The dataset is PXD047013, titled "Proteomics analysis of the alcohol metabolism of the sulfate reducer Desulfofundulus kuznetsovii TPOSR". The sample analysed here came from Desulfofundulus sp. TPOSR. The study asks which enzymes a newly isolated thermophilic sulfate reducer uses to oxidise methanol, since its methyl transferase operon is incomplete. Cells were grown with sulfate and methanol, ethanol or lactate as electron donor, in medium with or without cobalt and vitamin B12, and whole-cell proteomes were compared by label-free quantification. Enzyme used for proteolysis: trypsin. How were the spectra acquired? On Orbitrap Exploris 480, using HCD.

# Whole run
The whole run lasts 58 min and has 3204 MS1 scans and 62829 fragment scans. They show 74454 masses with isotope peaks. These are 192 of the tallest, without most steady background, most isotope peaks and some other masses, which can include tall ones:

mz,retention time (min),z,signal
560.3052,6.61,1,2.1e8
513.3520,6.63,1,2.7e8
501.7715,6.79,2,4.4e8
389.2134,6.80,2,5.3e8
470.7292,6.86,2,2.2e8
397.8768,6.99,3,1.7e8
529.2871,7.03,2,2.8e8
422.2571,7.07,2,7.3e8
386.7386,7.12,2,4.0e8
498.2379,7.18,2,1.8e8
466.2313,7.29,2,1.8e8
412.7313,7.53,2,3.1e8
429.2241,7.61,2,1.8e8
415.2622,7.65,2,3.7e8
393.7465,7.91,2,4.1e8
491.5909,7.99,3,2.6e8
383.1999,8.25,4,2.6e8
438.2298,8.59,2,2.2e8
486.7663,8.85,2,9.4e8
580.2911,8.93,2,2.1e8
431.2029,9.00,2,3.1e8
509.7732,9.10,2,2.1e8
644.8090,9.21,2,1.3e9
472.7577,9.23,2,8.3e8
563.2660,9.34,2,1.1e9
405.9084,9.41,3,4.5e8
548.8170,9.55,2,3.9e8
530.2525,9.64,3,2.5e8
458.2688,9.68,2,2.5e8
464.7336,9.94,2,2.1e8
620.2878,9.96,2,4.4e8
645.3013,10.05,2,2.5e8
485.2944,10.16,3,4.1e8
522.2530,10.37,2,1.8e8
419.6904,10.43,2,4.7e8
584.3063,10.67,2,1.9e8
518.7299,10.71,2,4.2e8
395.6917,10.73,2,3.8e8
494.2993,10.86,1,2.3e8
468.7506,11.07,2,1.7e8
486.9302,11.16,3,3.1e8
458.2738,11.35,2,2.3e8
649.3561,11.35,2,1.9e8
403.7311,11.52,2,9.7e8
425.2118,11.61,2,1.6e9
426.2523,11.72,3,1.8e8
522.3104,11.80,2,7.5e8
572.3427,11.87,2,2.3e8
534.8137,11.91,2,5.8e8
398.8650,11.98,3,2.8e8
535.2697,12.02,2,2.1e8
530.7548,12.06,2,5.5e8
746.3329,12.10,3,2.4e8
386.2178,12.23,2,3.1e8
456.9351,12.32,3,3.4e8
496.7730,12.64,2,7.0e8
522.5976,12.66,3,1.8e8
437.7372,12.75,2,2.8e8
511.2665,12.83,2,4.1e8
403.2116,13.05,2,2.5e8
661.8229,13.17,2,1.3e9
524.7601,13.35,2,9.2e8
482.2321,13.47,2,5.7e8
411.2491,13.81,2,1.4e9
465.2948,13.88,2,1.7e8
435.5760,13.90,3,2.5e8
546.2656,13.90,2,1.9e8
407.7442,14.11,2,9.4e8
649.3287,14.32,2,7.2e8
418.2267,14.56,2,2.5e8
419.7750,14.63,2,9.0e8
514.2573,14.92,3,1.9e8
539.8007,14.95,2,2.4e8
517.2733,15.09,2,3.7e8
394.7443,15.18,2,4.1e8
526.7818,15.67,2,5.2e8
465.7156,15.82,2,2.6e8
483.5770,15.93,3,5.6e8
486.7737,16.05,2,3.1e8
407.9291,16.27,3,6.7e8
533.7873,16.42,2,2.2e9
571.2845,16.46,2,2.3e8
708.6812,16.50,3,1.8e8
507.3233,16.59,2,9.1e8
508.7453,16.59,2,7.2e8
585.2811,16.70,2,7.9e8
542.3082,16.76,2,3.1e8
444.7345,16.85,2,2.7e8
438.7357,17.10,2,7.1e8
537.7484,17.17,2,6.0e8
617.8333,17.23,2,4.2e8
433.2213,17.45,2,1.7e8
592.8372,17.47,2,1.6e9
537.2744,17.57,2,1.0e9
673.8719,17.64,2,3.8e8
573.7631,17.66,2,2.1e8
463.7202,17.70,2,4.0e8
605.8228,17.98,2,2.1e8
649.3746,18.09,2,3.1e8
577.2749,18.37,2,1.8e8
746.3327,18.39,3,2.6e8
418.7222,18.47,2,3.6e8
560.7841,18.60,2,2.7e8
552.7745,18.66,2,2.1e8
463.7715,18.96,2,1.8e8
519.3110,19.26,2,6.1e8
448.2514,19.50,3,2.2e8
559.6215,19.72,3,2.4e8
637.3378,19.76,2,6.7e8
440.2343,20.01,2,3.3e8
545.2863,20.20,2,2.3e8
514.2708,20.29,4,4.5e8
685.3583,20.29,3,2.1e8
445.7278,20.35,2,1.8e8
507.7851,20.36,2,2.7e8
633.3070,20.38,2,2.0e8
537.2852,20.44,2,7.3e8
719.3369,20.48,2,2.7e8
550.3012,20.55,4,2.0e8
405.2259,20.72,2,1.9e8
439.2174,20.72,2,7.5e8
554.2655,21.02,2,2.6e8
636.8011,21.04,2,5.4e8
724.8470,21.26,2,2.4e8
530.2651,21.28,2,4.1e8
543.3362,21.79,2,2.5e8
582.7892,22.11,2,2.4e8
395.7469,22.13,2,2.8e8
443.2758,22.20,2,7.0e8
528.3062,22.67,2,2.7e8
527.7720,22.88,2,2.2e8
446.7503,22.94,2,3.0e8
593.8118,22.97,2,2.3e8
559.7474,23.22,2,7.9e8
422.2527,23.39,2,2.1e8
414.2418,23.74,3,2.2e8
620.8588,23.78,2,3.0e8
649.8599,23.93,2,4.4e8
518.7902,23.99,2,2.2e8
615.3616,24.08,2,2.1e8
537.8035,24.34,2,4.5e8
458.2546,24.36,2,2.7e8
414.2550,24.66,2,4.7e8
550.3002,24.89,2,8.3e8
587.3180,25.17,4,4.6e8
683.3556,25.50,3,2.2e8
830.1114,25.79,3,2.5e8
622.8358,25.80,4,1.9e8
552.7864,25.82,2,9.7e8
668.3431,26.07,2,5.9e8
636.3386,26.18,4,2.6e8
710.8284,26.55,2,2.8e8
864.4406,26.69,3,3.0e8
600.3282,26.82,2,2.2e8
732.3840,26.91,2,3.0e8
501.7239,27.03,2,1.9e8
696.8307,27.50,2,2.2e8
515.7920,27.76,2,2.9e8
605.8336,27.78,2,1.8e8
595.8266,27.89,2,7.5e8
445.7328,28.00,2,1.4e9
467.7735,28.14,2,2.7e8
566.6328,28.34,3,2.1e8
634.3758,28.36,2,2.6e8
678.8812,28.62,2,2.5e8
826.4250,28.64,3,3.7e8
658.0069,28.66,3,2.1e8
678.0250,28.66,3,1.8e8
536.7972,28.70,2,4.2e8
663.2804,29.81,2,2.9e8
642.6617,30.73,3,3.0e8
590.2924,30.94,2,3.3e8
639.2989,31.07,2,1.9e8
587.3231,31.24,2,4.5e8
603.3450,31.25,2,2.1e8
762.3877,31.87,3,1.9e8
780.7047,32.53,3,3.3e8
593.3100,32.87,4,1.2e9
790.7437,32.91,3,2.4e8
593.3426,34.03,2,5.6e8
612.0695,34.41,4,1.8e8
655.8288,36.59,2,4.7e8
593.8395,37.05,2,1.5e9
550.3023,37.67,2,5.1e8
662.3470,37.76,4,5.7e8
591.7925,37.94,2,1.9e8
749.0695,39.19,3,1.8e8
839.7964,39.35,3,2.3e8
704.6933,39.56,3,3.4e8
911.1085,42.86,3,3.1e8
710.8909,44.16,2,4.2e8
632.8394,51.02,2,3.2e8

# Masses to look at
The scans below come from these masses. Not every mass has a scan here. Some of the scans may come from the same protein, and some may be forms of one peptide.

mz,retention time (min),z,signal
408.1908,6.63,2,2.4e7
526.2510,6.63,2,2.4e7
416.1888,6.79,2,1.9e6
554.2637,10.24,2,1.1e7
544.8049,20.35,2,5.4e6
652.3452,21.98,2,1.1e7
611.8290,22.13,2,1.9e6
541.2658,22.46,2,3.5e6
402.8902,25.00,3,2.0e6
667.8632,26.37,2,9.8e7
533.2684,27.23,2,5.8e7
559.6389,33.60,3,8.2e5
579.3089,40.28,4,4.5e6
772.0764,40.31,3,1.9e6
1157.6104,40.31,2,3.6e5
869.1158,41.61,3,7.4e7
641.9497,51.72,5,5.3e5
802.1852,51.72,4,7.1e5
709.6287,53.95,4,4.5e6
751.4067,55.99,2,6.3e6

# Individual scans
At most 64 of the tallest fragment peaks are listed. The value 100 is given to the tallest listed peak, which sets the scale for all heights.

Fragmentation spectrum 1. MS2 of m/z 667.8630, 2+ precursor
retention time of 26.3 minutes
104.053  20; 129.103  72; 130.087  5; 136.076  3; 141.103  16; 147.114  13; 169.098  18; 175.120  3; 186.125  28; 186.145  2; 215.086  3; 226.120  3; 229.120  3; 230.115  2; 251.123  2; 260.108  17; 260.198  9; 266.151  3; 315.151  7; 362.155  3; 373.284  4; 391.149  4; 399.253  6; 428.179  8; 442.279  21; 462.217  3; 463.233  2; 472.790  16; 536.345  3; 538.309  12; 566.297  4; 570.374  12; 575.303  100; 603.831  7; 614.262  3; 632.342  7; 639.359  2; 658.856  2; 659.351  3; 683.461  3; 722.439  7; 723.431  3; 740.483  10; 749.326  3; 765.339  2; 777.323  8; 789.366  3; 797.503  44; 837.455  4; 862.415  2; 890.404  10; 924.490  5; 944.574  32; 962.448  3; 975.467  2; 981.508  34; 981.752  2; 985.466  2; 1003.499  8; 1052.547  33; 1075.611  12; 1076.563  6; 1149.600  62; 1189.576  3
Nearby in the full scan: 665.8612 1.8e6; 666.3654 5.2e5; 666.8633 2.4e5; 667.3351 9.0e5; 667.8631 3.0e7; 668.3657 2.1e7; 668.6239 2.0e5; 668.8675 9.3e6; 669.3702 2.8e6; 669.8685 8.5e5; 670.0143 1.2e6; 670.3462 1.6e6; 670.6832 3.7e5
Top hit: AGMMFGGIKPGLR
How sure: 99%
Runners-up: n/a
Fragment matches:
mz,ion
175.120,y1
442.279,y4
570.374,y5
683.461,y6
740.483,y7
797.503,y8
399.253,y8^2
944.574,y9
472.790,y9^2
1075.611,y10
538.309,y10^2
603.831,y11^2
632.342,y12^2
260.108,b3
391.149,b4
765.339,b8
658.856,parent-H2O^2
659.351,parent-NH3^2
104.053,imm(M)

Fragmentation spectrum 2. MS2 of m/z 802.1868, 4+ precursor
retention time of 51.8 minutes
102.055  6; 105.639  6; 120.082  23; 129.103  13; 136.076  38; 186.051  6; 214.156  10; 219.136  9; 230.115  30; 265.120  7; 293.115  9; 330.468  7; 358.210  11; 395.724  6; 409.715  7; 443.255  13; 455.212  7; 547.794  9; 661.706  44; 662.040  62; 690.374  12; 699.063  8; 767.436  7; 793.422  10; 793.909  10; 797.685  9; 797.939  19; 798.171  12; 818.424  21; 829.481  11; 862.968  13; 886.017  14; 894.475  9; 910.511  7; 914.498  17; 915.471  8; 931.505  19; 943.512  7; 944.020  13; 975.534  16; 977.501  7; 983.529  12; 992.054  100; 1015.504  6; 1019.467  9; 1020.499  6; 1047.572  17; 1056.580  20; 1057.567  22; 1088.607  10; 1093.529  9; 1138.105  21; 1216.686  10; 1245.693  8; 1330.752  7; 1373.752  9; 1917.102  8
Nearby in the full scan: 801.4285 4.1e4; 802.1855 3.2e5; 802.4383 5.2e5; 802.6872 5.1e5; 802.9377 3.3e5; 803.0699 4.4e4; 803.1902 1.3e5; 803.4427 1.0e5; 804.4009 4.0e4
Top hit: QIKDWFIYEPDLEKAIQLGMELREIK
How sure: 90%
Runners-up: n/a
Fragment matches:
mz,ion
975.534,y8
1088.607,y9
1216.686,y10
829.481,y14^2
886.017,y15^2
992.054,y17^2
661.706,y17^3
1056.580,y18^2
1138.105,y19^2
818.424,b6
409.715,b6^2
931.505,b7
547.794,b8^2
129.103,y1-H2O
983.529,y17-NH3^2
1047.572,y18-H2O^2
214.156,a2
797.685,parent-H2O^4
797.939,parent-NH3^4
265.120,int. YE-CO
293.115,int. YE
102.055,imm(E)
120.082,imm(F)
136.076,imm(Y)
662.040,y17^3 13C

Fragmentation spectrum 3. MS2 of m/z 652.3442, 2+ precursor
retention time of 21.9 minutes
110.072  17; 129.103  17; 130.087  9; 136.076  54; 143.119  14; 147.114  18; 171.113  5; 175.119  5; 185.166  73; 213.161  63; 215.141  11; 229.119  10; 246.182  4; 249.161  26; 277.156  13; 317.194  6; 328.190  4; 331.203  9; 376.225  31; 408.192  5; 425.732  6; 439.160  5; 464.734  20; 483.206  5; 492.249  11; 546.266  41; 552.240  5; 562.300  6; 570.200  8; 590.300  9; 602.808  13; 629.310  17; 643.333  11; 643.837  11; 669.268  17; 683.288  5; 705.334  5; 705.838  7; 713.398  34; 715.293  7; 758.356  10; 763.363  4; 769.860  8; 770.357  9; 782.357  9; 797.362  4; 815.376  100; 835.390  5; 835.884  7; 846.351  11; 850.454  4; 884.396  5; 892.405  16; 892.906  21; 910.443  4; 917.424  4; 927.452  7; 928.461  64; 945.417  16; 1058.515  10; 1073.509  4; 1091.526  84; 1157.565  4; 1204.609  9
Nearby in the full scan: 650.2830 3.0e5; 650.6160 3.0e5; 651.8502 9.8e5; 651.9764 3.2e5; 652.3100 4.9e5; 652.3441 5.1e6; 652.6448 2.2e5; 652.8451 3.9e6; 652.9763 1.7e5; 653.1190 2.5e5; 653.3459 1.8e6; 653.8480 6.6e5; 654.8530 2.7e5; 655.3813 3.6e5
Top hit: VLYLGEHDMVK
How sure: 99%
Runners-up: n/a
Fragment matches:
mz,ion
147.114,y1
246.182,y2
492.249,y4
629.310,y5
758.356,y6
815.376,y7
408.192,y7^2
928.461,y8
464.734,y8^2
1091.526,y9
546.266,y9^2
1204.609,y10
602.808,y10^2
213.161,b2
376.225,b3
1157.565,b10
129.103,y1-H2O
130.087,y1-NH3
797.362,y7-H2O
910.443,y8-H2O
1073.509,y9-H2O
185.166,a2
643.333,parent-H2O^2
143.119,int. LG-CO
171.113,int. LG
249.161,int. LY-CO
277.156,int. LY
439.160,int. GEHD
483.206,int. HDMV
110.072,imm(H)
136.076,imm(Y)
643.837,parent-H2O^2 13C

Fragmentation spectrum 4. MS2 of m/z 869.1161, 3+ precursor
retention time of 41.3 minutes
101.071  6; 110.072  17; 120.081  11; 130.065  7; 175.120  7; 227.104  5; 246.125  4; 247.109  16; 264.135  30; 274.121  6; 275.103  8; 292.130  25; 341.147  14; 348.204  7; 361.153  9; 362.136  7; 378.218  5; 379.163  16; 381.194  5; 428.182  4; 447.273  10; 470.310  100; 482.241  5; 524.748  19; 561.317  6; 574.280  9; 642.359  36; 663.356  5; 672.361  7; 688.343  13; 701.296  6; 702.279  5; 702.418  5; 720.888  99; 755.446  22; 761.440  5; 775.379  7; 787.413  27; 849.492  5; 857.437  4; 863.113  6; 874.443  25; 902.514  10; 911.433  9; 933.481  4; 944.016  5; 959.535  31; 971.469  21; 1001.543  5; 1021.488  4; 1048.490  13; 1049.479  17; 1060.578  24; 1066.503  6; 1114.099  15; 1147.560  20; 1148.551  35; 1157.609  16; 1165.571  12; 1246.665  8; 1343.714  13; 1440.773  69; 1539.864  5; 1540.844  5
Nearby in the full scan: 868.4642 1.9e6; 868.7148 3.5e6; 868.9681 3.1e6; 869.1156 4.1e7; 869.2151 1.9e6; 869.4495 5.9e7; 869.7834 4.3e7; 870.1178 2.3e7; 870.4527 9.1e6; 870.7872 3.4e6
Top hit: QYSPENPLHVPPWTGFIGDPVVR
How sure: 99%
Runners-up: n/a
Fragment matches:
mz,ion
175.120,y1
470.310,y4
642.359,y6
755.446,y7
902.514,y8
959.535,y9
1060.578,y10
1246.665,y11
1343.714,y12
672.361,y12^2
1440.773,y13
720.888,y13^2
944.016,y17^2
1114.099,y20^2
1157.609,y21^2
292.130,b2
379.163,b3
1066.503,b9
1165.571,b10
663.356,y12-H2O^2
274.121,b2-H2O
275.103,b2-NH3
361.153,b3-H2O
362.136,b3-NH3
701.296,b6-H2O
702.279,b6-NH3
911.433,b8-H2O
1048.490,b9-H2O
1049.479,b9-NH3
524.748,b9-H2O^2
1147.560,b10-H2O
1148.551,b10-NH3
574.280,b10-H2O^2
101.071,a1
264.135,a2
863.113,parent-H2O^3
227.104,int. PE
341.147,int. PEN
348.204,int. PLH
381.194,int. PPW
428.182,int. SPEN
447.273,int. PLHV
482.241,int. PPWT
688.343,int. PENPLH
110.072,imm(H)
120.081,imm(F)

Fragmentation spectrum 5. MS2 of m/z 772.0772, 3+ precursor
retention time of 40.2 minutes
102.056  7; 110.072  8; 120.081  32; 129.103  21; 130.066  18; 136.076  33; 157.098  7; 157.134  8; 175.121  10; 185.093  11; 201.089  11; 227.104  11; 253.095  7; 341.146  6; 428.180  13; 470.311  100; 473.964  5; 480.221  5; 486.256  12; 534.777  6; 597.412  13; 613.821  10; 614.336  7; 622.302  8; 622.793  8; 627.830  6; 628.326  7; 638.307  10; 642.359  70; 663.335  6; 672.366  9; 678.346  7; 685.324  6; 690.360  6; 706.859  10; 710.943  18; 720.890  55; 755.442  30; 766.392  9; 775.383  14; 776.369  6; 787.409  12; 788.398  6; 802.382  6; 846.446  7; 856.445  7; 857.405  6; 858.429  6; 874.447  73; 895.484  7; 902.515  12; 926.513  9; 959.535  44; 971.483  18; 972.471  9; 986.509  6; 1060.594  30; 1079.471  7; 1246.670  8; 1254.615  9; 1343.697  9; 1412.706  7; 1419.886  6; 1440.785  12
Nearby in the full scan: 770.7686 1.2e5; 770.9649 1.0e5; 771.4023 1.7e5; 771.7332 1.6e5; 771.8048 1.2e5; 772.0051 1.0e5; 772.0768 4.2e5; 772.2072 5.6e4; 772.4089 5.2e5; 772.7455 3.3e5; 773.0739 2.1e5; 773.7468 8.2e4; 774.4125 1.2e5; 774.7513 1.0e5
Against scan 4, the neutral mass is about 291.12 Da lighter. Recurring here: scan 4's y8, y9, y10, y11, y12, y12^2, y13 and y13^2. Moved by the same mass: that scan's b9 to 775.383 (b7 here), b10 to 874.447 (b8 here).
Top hit: SPENPLHVPPWTGFIGDPVVR
How sure: 99%
Runners-up: n/a
Fragment matches:
mz,ion
175.121,y1
470.311,y4
642.359,y6
755.442,y7
902.515,y8
959.535,y9
1060.594,y10
1246.670,y11
1343.697,y12
672.366,y12^2
1440.785,y13
720.890,y13^2
895.484,y16^2
185.093,b2
428.180,b4
638.307,b6
775.383,b7
874.447,b8
971.483,b9
486.256,b9^2
534.777,b10^2
1254.615,b11
627.830,b11^2
678.346,b12^2
1412.706,b13
706.859,b13^2
856.445,b8-H2O
857.405,b8-NH3
157.098,a2
846.446,a8
766.392,parent-NH3^3
227.104,int. PE
341.146,int. PEN
102.056,imm(E)
110.072,imm(H)
120.081,imm(F)
628.326,b11^2 13C

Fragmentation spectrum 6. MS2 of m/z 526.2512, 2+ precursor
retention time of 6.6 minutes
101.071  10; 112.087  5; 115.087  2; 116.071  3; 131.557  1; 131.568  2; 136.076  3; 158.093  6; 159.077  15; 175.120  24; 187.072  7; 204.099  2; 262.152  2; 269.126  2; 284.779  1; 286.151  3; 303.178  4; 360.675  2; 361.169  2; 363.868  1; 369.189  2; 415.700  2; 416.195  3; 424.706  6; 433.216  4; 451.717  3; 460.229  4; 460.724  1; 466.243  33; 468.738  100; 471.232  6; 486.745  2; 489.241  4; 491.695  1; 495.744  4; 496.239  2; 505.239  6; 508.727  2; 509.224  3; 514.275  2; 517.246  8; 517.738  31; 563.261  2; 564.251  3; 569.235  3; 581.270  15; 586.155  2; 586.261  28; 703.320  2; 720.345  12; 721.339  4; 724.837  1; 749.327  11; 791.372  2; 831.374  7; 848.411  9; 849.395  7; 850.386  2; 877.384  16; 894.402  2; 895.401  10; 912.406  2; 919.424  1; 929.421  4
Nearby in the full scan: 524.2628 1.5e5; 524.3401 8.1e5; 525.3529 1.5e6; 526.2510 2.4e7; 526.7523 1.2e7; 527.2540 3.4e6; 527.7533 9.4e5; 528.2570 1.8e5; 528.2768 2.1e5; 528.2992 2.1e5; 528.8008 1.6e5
Top hit: DAQRDYQR
How sure: 99%
Runners-up: n/a
Fragment matches:
mz,ion
175.120,y1
303.178,y2
466.243,y3
581.270,y4
369.189,y5^2
433.216,y6^2
468.738,y7^2
187.072,b2
471.232,b4
586.261,b5
749.327,b6
877.384,b7
158.093,y1-NH3
286.151,y2-NH3
563.261,y4-H2O
720.345,y5-NH3
360.675,y5-NH3^2
848.411,y6-NH3
424.706,y6-NH3^2
460.229,y7-NH3^2
569.235,b5-NH3
159.077,a2
517.246,parent-H2O^2
517.738,parent-NH3^2
101.071,imm(Q)
112.087,imm(R-NH3)
136.076,imm(Y)

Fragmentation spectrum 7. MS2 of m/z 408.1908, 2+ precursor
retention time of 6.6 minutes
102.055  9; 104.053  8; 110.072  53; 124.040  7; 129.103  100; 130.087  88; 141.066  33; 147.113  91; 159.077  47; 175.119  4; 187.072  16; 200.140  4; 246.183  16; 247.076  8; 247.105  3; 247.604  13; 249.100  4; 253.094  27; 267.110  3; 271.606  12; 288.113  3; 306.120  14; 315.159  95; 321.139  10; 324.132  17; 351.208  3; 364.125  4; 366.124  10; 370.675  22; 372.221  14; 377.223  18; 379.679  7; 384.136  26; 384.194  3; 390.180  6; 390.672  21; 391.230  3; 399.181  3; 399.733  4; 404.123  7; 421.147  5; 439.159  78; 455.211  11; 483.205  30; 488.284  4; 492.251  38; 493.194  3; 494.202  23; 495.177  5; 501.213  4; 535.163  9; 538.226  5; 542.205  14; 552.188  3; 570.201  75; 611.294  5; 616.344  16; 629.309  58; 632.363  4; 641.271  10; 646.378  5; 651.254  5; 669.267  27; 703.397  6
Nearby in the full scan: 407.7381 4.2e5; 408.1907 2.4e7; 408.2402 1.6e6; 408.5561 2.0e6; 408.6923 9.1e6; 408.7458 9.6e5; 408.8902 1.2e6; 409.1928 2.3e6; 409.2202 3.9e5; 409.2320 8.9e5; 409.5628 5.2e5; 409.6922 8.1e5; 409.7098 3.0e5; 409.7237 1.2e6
Against scan 3, the neutral mass is about 488.31 Da lighter. Recurring here: that scan's y1, y2, y4 and y5. Shifted by that mass: scan 3's b10 to 669.267 (b6 here).
Top hit: GEHDMVK
How sure: 99%
Runners-up: n/a
Fragment matches:
mz,ion
147.113,y1
246.183,y2
377.223,y3
492.251,y4
629.309,y5
315.159,y5^2
379.679,y6^2
187.072,b2
324.132,b3
439.159,b4
570.201,b5
669.267,b6
129.103,y1-H2O
130.087,y1-NH3
611.294,y5-H2O
370.675,y6-H2O^2
306.120,b3-H2O
421.147,b4-H2O
552.188,b5-H2O
651.254,b6-H2O
159.077,a2
542.205,a5
641.271,a6
247.076,int. DM
249.100,int. EH-H2O
253.094,int. HD
267.110,int. EH
384.136,int. HDM
483.205,int. HDMV
102.055,imm(E)
104.053,imm(M)
110.072,imm(H)

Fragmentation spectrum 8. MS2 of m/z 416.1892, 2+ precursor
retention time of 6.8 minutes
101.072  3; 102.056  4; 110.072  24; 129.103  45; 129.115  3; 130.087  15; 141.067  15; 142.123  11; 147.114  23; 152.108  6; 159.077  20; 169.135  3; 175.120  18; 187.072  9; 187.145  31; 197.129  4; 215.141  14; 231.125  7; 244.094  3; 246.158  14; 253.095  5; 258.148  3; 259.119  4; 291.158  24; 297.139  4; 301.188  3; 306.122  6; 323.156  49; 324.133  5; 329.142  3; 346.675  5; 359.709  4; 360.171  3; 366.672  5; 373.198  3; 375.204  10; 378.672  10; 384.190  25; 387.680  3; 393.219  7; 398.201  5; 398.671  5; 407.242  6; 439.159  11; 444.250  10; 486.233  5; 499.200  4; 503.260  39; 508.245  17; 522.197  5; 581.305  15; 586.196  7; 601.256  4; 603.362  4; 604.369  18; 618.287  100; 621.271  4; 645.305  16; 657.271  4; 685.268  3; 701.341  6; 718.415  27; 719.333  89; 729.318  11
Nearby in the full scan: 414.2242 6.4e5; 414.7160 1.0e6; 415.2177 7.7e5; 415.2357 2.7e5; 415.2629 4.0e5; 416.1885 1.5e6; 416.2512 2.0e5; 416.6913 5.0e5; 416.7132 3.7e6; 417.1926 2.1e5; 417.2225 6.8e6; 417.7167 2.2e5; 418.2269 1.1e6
Against scan 7, the neutral mass is about 16.00 Da heavier. Recurring here: scan 7's b2, b3, b4 and y1. Shifted by that mass: scan 7's b5 to 586.196, b6 to 685.268, y3 to 393.219, y4 to 508.245, y5 to 645.305.
Top hit: GEHDM[Oxidation]VK
How sure: 99%
Runners-up: n/a
Fragment matches:
mz,ion
147.114,y1
393.219,y3
508.245,y4
645.305,y5
323.156,y5^2
387.680,y6^2
187.072,b2
324.133,b3
439.159,b4
586.196,b5
685.268,b6
129.103,y1-H2O
130.087,y1-NH3
444.250,y4-CH4SO
581.305,y5-CH4SO
291.158,y5-CH4SO^2
378.672,y6-H2O^2
306.122,b3-H2O
522.197,b5-CH4SO
159.077,a2
657.271,a6
384.190,parent-CH4SO^2
499.200,int. HDM[Oxidation]V
102.056,imm(E)
110.072,imm(H)

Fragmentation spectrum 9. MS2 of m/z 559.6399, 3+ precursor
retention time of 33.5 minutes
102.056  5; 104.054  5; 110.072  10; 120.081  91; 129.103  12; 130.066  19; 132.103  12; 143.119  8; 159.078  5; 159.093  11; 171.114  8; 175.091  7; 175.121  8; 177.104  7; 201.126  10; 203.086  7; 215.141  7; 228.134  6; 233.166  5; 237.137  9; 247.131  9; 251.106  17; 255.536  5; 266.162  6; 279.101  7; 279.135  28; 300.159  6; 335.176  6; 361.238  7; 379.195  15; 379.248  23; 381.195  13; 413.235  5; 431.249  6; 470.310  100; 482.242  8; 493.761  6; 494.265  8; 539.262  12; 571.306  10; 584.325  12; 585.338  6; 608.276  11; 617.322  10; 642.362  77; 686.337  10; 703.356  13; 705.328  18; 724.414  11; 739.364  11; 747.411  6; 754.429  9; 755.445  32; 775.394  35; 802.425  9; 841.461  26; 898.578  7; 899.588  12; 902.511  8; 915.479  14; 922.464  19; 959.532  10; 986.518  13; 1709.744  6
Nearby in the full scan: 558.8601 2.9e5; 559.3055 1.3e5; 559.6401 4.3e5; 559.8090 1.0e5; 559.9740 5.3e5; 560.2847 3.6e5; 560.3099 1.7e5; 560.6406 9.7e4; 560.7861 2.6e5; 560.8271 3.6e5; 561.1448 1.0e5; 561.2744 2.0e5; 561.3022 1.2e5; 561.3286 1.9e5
Relative to scan 5, the neutral mass is about 637.31 Da lighter. The peaks in common include scan 5's y1, y4, y6, y7, y8 and y9. Shifted by that mass: scan 5's b8 to 237.137 (b2 here), b13 to 775.394 (b7 here).
Top hit: HVPPWTGFIGDPVVR
How sure: 99%
Runners-up: n/a
Fragment matches:
mz,ion
175.121,y1
470.310,y4
585.338,y5
642.362,y6
755.445,y7
902.511,y8
959.532,y9
237.137,b2
431.249,b4
617.322,b5
775.394,b7
922.464,b8
413.235,b4-H2O
300.159,b5-H2O^2
379.195,b7-H2O^2
143.119,int. IG-CO
159.078,int. TG
171.114,int. IG
381.195,int. PPW
482.242,int. PPWT
539.262,int. PPWTG
686.337,int. PPWTGF
110.072,imm(H)
120.081,imm(F)
159.093,imm(W)

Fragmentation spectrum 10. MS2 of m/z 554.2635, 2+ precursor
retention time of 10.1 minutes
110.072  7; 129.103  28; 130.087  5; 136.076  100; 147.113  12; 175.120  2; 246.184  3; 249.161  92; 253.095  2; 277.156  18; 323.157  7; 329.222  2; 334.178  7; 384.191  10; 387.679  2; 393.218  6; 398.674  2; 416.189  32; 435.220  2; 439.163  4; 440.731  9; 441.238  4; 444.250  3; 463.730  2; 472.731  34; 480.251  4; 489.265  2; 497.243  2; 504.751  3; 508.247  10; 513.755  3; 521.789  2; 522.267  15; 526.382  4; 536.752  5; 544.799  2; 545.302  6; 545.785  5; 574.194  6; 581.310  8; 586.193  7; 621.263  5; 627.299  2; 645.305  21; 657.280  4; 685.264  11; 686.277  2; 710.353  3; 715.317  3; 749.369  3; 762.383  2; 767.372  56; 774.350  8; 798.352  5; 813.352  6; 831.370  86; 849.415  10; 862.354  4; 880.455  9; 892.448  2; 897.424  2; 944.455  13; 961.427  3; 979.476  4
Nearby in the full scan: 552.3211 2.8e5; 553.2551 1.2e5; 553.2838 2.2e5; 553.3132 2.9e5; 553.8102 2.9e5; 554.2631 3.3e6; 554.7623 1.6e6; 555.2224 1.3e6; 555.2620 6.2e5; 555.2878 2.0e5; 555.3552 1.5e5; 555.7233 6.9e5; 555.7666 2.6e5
Relative to scan 8, this peptide measures about 276.15 Da heavier. Recurring here: scan 8's y1, y3, y4, y5, y5^2 and y6^2. Moved by the same mass: that scan's b4 to 715.317 (b6 here), b5 to 862.354 (b7 here), b6 to 961.427 (b8 here).
Top hit: YLGEHDM[Oxidation]VK
How sure: 99%
Runners-up: n/a
Fragment matches:
mz,ion
147.113,y1
246.184,y2
393.218,y3
508.247,y4
645.305,y5
323.157,y5^2
774.350,y6
387.679,y6^2
831.370,y7
416.189,y7^2
944.455,y8
472.731,y8^2
277.156,b2
334.178,b3
715.317,b6
862.354,b7
961.427,b8
129.103,y1-H2O
130.087,y1-NH3
329.222,y3-CH4SO
444.250,y4-CH4SO
581.310,y5-CH4SO
627.299,y5-H2O
710.353,y6-CH4SO
767.372,y7-CH4SO
813.352,y7-H2O
384.191,y7-CH4SO^2
880.455,y8-CH4SO
440.731,y8-CH4SO^2
463.730,y8-H2O^2
798.352,b7-CH4SO
249.161,a2
522.267,parent-CH4SO^2
253.095,int. HD
439.163,int. GEHD
110.072,imm(H)
136.076,imm(Y)

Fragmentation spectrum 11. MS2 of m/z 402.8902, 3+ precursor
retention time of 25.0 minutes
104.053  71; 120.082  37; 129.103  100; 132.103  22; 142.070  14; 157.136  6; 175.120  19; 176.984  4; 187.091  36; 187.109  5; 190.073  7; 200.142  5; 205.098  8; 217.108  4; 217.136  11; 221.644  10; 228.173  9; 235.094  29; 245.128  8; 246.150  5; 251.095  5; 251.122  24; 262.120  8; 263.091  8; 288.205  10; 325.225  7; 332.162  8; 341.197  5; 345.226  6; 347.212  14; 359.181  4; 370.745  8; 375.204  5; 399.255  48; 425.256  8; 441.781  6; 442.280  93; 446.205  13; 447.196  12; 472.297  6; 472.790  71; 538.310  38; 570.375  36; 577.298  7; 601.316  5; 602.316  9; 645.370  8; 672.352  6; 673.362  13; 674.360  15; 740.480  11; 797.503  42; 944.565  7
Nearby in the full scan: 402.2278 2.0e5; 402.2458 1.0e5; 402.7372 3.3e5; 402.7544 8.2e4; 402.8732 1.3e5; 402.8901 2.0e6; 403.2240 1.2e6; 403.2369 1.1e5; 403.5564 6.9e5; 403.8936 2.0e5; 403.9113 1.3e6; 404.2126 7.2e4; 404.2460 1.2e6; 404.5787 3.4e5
Relative to scan 1, the neutral mass is about 128.06 Da lighter. Shared peaks include that scan's y4, y5, y7, y8, y8^2, y9, y9^2 and y10^2. Shifted by that mass: scan 1's b4 to 263.091 (b2 here).
Top hit: MMFGGIKPGLR
How sure: 99%
Runners-up: n/a
Fragment matches:
mz,ion
175.120,y1
288.205,y2
345.226,y3
442.280,y4
221.644,y4^2
570.375,y5
740.480,y7
370.745,y7^2
797.503,y8
399.255,y8^2
944.565,y9
472.790,y9^2
538.310,y10^2
263.091,b2
425.256,y4-NH3
235.094,a2
205.098,int. FG
262.120,int. FGG
375.204,int. FGGI
104.053,imm(M)
120.082,imm(F)

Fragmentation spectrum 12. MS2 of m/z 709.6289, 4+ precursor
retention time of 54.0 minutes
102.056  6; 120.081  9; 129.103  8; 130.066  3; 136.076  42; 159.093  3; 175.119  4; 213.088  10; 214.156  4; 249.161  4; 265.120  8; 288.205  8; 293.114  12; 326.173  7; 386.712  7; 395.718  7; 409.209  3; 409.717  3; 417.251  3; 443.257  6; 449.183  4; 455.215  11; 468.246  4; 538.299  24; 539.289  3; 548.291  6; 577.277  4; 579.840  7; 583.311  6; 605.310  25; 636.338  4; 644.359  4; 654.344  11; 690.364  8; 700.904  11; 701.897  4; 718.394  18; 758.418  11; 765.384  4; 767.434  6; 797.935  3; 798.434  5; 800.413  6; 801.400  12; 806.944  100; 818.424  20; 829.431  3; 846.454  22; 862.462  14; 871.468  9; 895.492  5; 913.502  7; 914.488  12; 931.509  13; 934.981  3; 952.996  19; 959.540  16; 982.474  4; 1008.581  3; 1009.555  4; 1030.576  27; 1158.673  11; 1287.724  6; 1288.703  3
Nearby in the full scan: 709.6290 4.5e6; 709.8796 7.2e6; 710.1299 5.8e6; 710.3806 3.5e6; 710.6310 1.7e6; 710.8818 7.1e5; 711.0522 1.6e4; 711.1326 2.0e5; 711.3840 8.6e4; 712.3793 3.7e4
Relative to scan 2, the neutral mass is about 370.23 Da lighter. Shared peaks include scan 2's b6, b6^2 and b7. Moved by the same mass, divided by the ion's charge: scan 2's y8 to 605.310 (y5 here), y10 to 846.454 (y7 here), y14^2 to 644.359 (y11^2 here), y15^2 to 700.904 (y12^2 here), y17^2 to 806.944 (y14^2 here).
Top hit: QIKDWFIYEPDLEKAIQLGMELR
How sure: 99%
Runners-up: n/a
Fragment matches:
mz,ion
175.119,y1
288.205,y2
417.251,y3
548.291,y4
605.310,y5
718.394,y6
846.454,y7
959.540,y8
1030.576,y9
1158.673,y10
579.840,y10^2
1287.724,y11
644.359,y11^2
700.904,y12^2
758.418,y13^2
806.944,y14^2
538.299,y14^3
871.468,y15^2
952.996,y16^2
818.424,b6
409.717,b6^2
931.509,b7
829.431,y7-NH3
797.935,y14-H2O^2
798.434,y14-NH3^2
862.462,y15-H2O^2
468.246,b4-NH3
800.413,b6-H2O
801.400,b6-NH3
913.502,b7-H2O
914.488,b7-NH3
214.156,a2
213.088,int. PD
265.120,int. YE-CO
293.114,int. YE
326.173,int. PDL
449.183,int. DWF
455.215,int. EPDL
577.277,int. KDWF
583.311,int. PDLEK
654.344,int. PDLEKA
102.056,imm(E)
120.081,imm(F)
136.076,imm(Y)
159.093,imm(W)

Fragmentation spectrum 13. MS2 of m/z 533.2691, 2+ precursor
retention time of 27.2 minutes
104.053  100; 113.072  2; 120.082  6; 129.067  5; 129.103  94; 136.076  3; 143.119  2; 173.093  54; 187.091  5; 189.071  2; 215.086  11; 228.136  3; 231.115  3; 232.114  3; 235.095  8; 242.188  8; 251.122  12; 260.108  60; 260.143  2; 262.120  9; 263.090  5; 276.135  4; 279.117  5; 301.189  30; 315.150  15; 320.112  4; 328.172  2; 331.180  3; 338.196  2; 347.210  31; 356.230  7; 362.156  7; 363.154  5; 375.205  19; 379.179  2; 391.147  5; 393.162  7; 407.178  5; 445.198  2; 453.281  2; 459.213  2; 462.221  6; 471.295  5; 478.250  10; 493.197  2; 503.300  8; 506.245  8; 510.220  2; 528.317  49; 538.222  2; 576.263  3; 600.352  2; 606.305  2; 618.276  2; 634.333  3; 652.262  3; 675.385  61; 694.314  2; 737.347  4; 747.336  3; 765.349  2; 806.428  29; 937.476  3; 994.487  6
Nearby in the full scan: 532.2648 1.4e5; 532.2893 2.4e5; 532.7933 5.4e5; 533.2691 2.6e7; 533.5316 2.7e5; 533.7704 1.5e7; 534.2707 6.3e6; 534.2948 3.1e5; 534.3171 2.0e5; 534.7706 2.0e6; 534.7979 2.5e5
Relative to scan 1, the neutral mass is about 269.19 Da lighter. The peaks in common include that scan's b3, b4 and b8. Shifted by that mass: scan 1's y4 to 173.093 (y2 here), y5 to 301.189 (y3 here), y7 to 471.295 (y5 here), y8 to 528.317 (y6 here), y9 to 675.385 (y7 here).
Top hit: AGMMFGGIKPG
How sure: 99%
Runners-up: n/a
Fragment matches:
mz,ion
173.093,y2
301.189,y3
471.295,y5
528.317,y6
675.385,y7
338.196,y7^2
806.428,y8
937.476,y9
994.487,y10
129.067,b2
260.108,b3
391.147,b4
538.222,b5
652.262,b7
765.349,b8
747.336,b8-H2O
232.114,a3
363.154,a4
510.220,a5
737.347,a8
189.071,int. GM
228.136,int. GGI
235.095,int. MM-CO
242.188,int. IK
251.122,int. MF-CO
262.120,int. FGG
263.090,int. MM
279.117,int. MF
320.112,int. GMM
356.230,int. GGIK
375.205,int. FGGI
393.162,int. MFGG
104.053,imm(M)
120.082,imm(F)

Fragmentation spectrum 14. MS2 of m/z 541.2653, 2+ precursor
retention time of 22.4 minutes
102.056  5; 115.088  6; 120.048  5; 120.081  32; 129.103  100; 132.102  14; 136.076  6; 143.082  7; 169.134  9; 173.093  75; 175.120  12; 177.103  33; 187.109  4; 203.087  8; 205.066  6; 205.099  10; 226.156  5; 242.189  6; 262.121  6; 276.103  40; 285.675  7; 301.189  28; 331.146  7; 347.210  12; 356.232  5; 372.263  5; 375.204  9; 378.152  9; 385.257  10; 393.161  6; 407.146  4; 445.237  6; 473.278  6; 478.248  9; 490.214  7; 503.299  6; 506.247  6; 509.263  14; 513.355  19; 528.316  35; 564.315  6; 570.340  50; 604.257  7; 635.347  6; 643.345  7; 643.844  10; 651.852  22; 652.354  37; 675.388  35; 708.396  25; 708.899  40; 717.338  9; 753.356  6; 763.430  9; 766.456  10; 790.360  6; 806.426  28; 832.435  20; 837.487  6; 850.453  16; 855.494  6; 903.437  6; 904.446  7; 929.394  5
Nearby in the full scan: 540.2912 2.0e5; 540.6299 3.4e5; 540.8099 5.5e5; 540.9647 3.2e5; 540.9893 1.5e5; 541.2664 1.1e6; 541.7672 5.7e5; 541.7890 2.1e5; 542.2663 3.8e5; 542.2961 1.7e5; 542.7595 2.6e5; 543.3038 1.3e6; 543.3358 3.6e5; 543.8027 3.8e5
Relative to scan 13, this peptide measures about 15.99 Da heavier. Recurring here: scan 13's y2, y3, y6, y7 and y8. Shifted by that mass: scan 13's b3 to 276.103, b4 to 407.146.
Top hit: AGM[Oxidation]MFGGIKPG
How sure: 99%
Runners-up: n/a
Fragment matches:
mz,ion
173.093,y2
301.189,y3
528.316,y6
675.388,y7
806.426,y8
276.103,b3
407.146,b4
490.214,b5-CH4SO
604.257,b7-CH4SO
509.263,parent-CH4SO^2
262.121,int. FGG
356.232,int. GGIK
375.204,int. FGGI
393.161,int. MFGG
120.081,imm(F)

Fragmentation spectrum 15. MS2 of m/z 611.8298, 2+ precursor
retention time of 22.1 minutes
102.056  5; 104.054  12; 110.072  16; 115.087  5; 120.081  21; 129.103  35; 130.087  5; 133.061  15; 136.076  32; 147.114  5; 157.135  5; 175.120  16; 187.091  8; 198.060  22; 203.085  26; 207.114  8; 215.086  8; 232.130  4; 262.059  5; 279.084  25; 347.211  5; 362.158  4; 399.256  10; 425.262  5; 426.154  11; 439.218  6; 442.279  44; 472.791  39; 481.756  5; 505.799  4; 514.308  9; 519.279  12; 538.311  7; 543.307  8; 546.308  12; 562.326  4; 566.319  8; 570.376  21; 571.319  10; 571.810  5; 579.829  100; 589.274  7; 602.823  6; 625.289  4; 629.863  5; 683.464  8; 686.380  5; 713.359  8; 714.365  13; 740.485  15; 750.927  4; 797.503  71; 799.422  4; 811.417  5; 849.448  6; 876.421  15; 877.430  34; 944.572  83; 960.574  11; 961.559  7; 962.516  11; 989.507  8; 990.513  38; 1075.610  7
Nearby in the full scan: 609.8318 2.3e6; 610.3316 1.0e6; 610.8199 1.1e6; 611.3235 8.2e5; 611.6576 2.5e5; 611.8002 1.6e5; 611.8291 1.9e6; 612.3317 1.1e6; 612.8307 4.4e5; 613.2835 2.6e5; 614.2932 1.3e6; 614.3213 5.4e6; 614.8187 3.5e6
Relative to scan 11, the neutral mass is about 16.00 Da heavier. Recurring here: that scan's y1, y4, y5, y7, y8, y8^2, y9 and y9^2. Moved by the same mass, divided by the ion's charge: that scan's b2 to 279.084, y10^2 to 546.308.
Top hit: MM[Oxidation]FGGIKPGLR
How sure: 55%
Runners-up: M[Oxidation]MFGGIKPGLR - 45%
Positional isomers that this scan does not fully resolve.
Fragment matches for the leading candidate:
mz,ion
175.120,y1
442.279,y4
570.376,y5
683.464,y6
740.485,y7
797.503,y8
399.256,y8^2
944.572,y9
472.791,y9^2
546.308,y10^2
279.084,b2
426.154,b3
514.308,y10-CH4SO^2
215.086,b2-CH4SO
362.158,b3-CH4SO
579.829,parent-CH4SO^2
602.823,parent-H2O^2
104.054,imm(M)
120.081,imm(F)

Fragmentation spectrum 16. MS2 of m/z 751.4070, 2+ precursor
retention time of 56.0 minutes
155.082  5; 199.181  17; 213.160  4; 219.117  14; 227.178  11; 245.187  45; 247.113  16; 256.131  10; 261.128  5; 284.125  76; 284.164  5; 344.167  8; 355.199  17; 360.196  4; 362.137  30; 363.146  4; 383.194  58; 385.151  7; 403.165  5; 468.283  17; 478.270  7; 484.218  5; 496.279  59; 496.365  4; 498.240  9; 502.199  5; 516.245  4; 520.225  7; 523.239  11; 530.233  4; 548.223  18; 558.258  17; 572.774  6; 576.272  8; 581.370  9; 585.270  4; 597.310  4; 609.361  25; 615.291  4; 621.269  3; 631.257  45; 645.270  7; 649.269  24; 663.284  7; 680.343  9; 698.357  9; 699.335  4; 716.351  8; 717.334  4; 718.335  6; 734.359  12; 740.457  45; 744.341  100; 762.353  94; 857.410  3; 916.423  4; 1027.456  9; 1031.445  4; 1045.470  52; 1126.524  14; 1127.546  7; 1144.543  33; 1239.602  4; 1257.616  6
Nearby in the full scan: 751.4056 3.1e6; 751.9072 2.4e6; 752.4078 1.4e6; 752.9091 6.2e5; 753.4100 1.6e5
Top hit: M[Oxidation]VDWTIPGEVLIL
How sure: 99%
Runners-up: n/a
Fragment matches:
mz,ion
245.187,y2
740.457,y7
247.113,b2
362.137,b3
548.223,b4
649.269,b5
762.353,b6
916.423,b8
1045.470,b9
1144.543,b10
1257.616,b11
227.178,y2-H2O
484.218,b4-CH4SO
585.270,b5-CH4SO
631.257,b5-H2O
698.357,b6-CH4SO
744.341,b6-H2O
1027.456,b9-H2O
1126.524,b10-H2O
1239.602,b11-H2O
219.117,a2
520.225,a4
621.269,a5
734.359,a6
155.082,int. PG
213.160,int. VL
284.125,int. PGE
383.194,int. PGEV
385.151,int. DWT-H2O
403.165,int. DWT
496.279,int. PGEVL
516.245,int. DWTI
609.361,int. PGEVLI

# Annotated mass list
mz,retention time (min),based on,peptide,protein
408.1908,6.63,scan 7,GEHDMVK,CO-methylating acetyl-CoA synthase (A0A1M6DN89)
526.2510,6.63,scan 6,DAQRDYQR,CO-methylating acetyl-CoA synthase (A0A1M6DN89)
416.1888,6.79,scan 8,GEHDM[Oxidation]VK,CO-methylating acetyl-CoA synthase (A0A1M6DN89)
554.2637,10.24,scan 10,YLGEHDM[Oxidation]VK,CO-methylating acetyl-CoA synthase (A0A1M6DN89)
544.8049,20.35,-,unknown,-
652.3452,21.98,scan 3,VLYLGEHDMVK,CO-methylating acetyl-CoA synthase (A0A1M6DN89)
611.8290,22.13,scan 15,MM[Oxidation]FGGIKPGLR (site uncertain),CO-methylating acetyl-CoA synthase (A0A1M6DN89)
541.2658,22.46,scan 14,AGM[Oxidation]MFGGIKPG,CO-methylating acetyl-CoA synthase (A0A1M6DN89)
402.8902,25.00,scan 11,MMFGGIKPGLR,CO-methylating acetyl-CoA synthase (A0A1M6DN89)
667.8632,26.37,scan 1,AGMMFGGIKPGLR,CO-methylating acetyl-CoA synthase (A0A1M6DN89)
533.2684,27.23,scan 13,AGMMFGGIKPG,CO-methylating acetyl-CoA synthase (A0A1M6DN89)
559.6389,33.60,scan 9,HVPPWTGFIGDPVVR,CO-methylating acetyl-CoA synthase (A0A1M6DN89)
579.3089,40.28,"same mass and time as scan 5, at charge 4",SPENPLHVPPWTGFIGDPVVR,CO-methylating acetyl-CoA synthase (A0A1M6DN89)
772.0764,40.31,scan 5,SPENPLHVPPWTGFIGDPVVR,CO-methylating acetyl-CoA synthase (A0A1M6DN89)
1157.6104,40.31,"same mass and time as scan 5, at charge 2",SPENPLHVPPWTGFIGDPVVR,CO-methylating acetyl-CoA synthase (A0A1M6DN89)
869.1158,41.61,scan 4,QYSPENPLHVPPWTGFIGDPVVR,CO-methylating acetyl-CoA synthase (A0A1M6DN89)
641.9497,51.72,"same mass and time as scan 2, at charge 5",QIKDWFIYEPDLEKAIQLGMELREIK,CO-methylating acetyl-CoA synthase (A0A1M6DN89)
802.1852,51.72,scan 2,QIKDWFIYEPDLEKAIQLGMELREIK,CO-methylating acetyl-CoA synthase (A0A1M6DN89)
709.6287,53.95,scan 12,QIKDWFIYEPDLEKAIQLGMELR,CO-methylating acetyl-CoA synthase (A0A1M6DN89)
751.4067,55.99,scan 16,M[Oxidation]VDWTIPGEVLIL,CO-methylating acetyl-CoA synthase (A0A1M6DN89)

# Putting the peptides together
- Scans 1, 2, 3, 4, 5, 6, 7, 8, 9, 10, 11, 12, 13, 14, 15 and 16: 13 peptides of CO-methylating acetyl-CoA synthase (SAMN02745219_00980, A0A1M6DN89, Desulfofundulus thermosubterraneus). These scans cover residues 123-145, 151-163, 228-248, 255-265 and 290-315 of its 732 residues.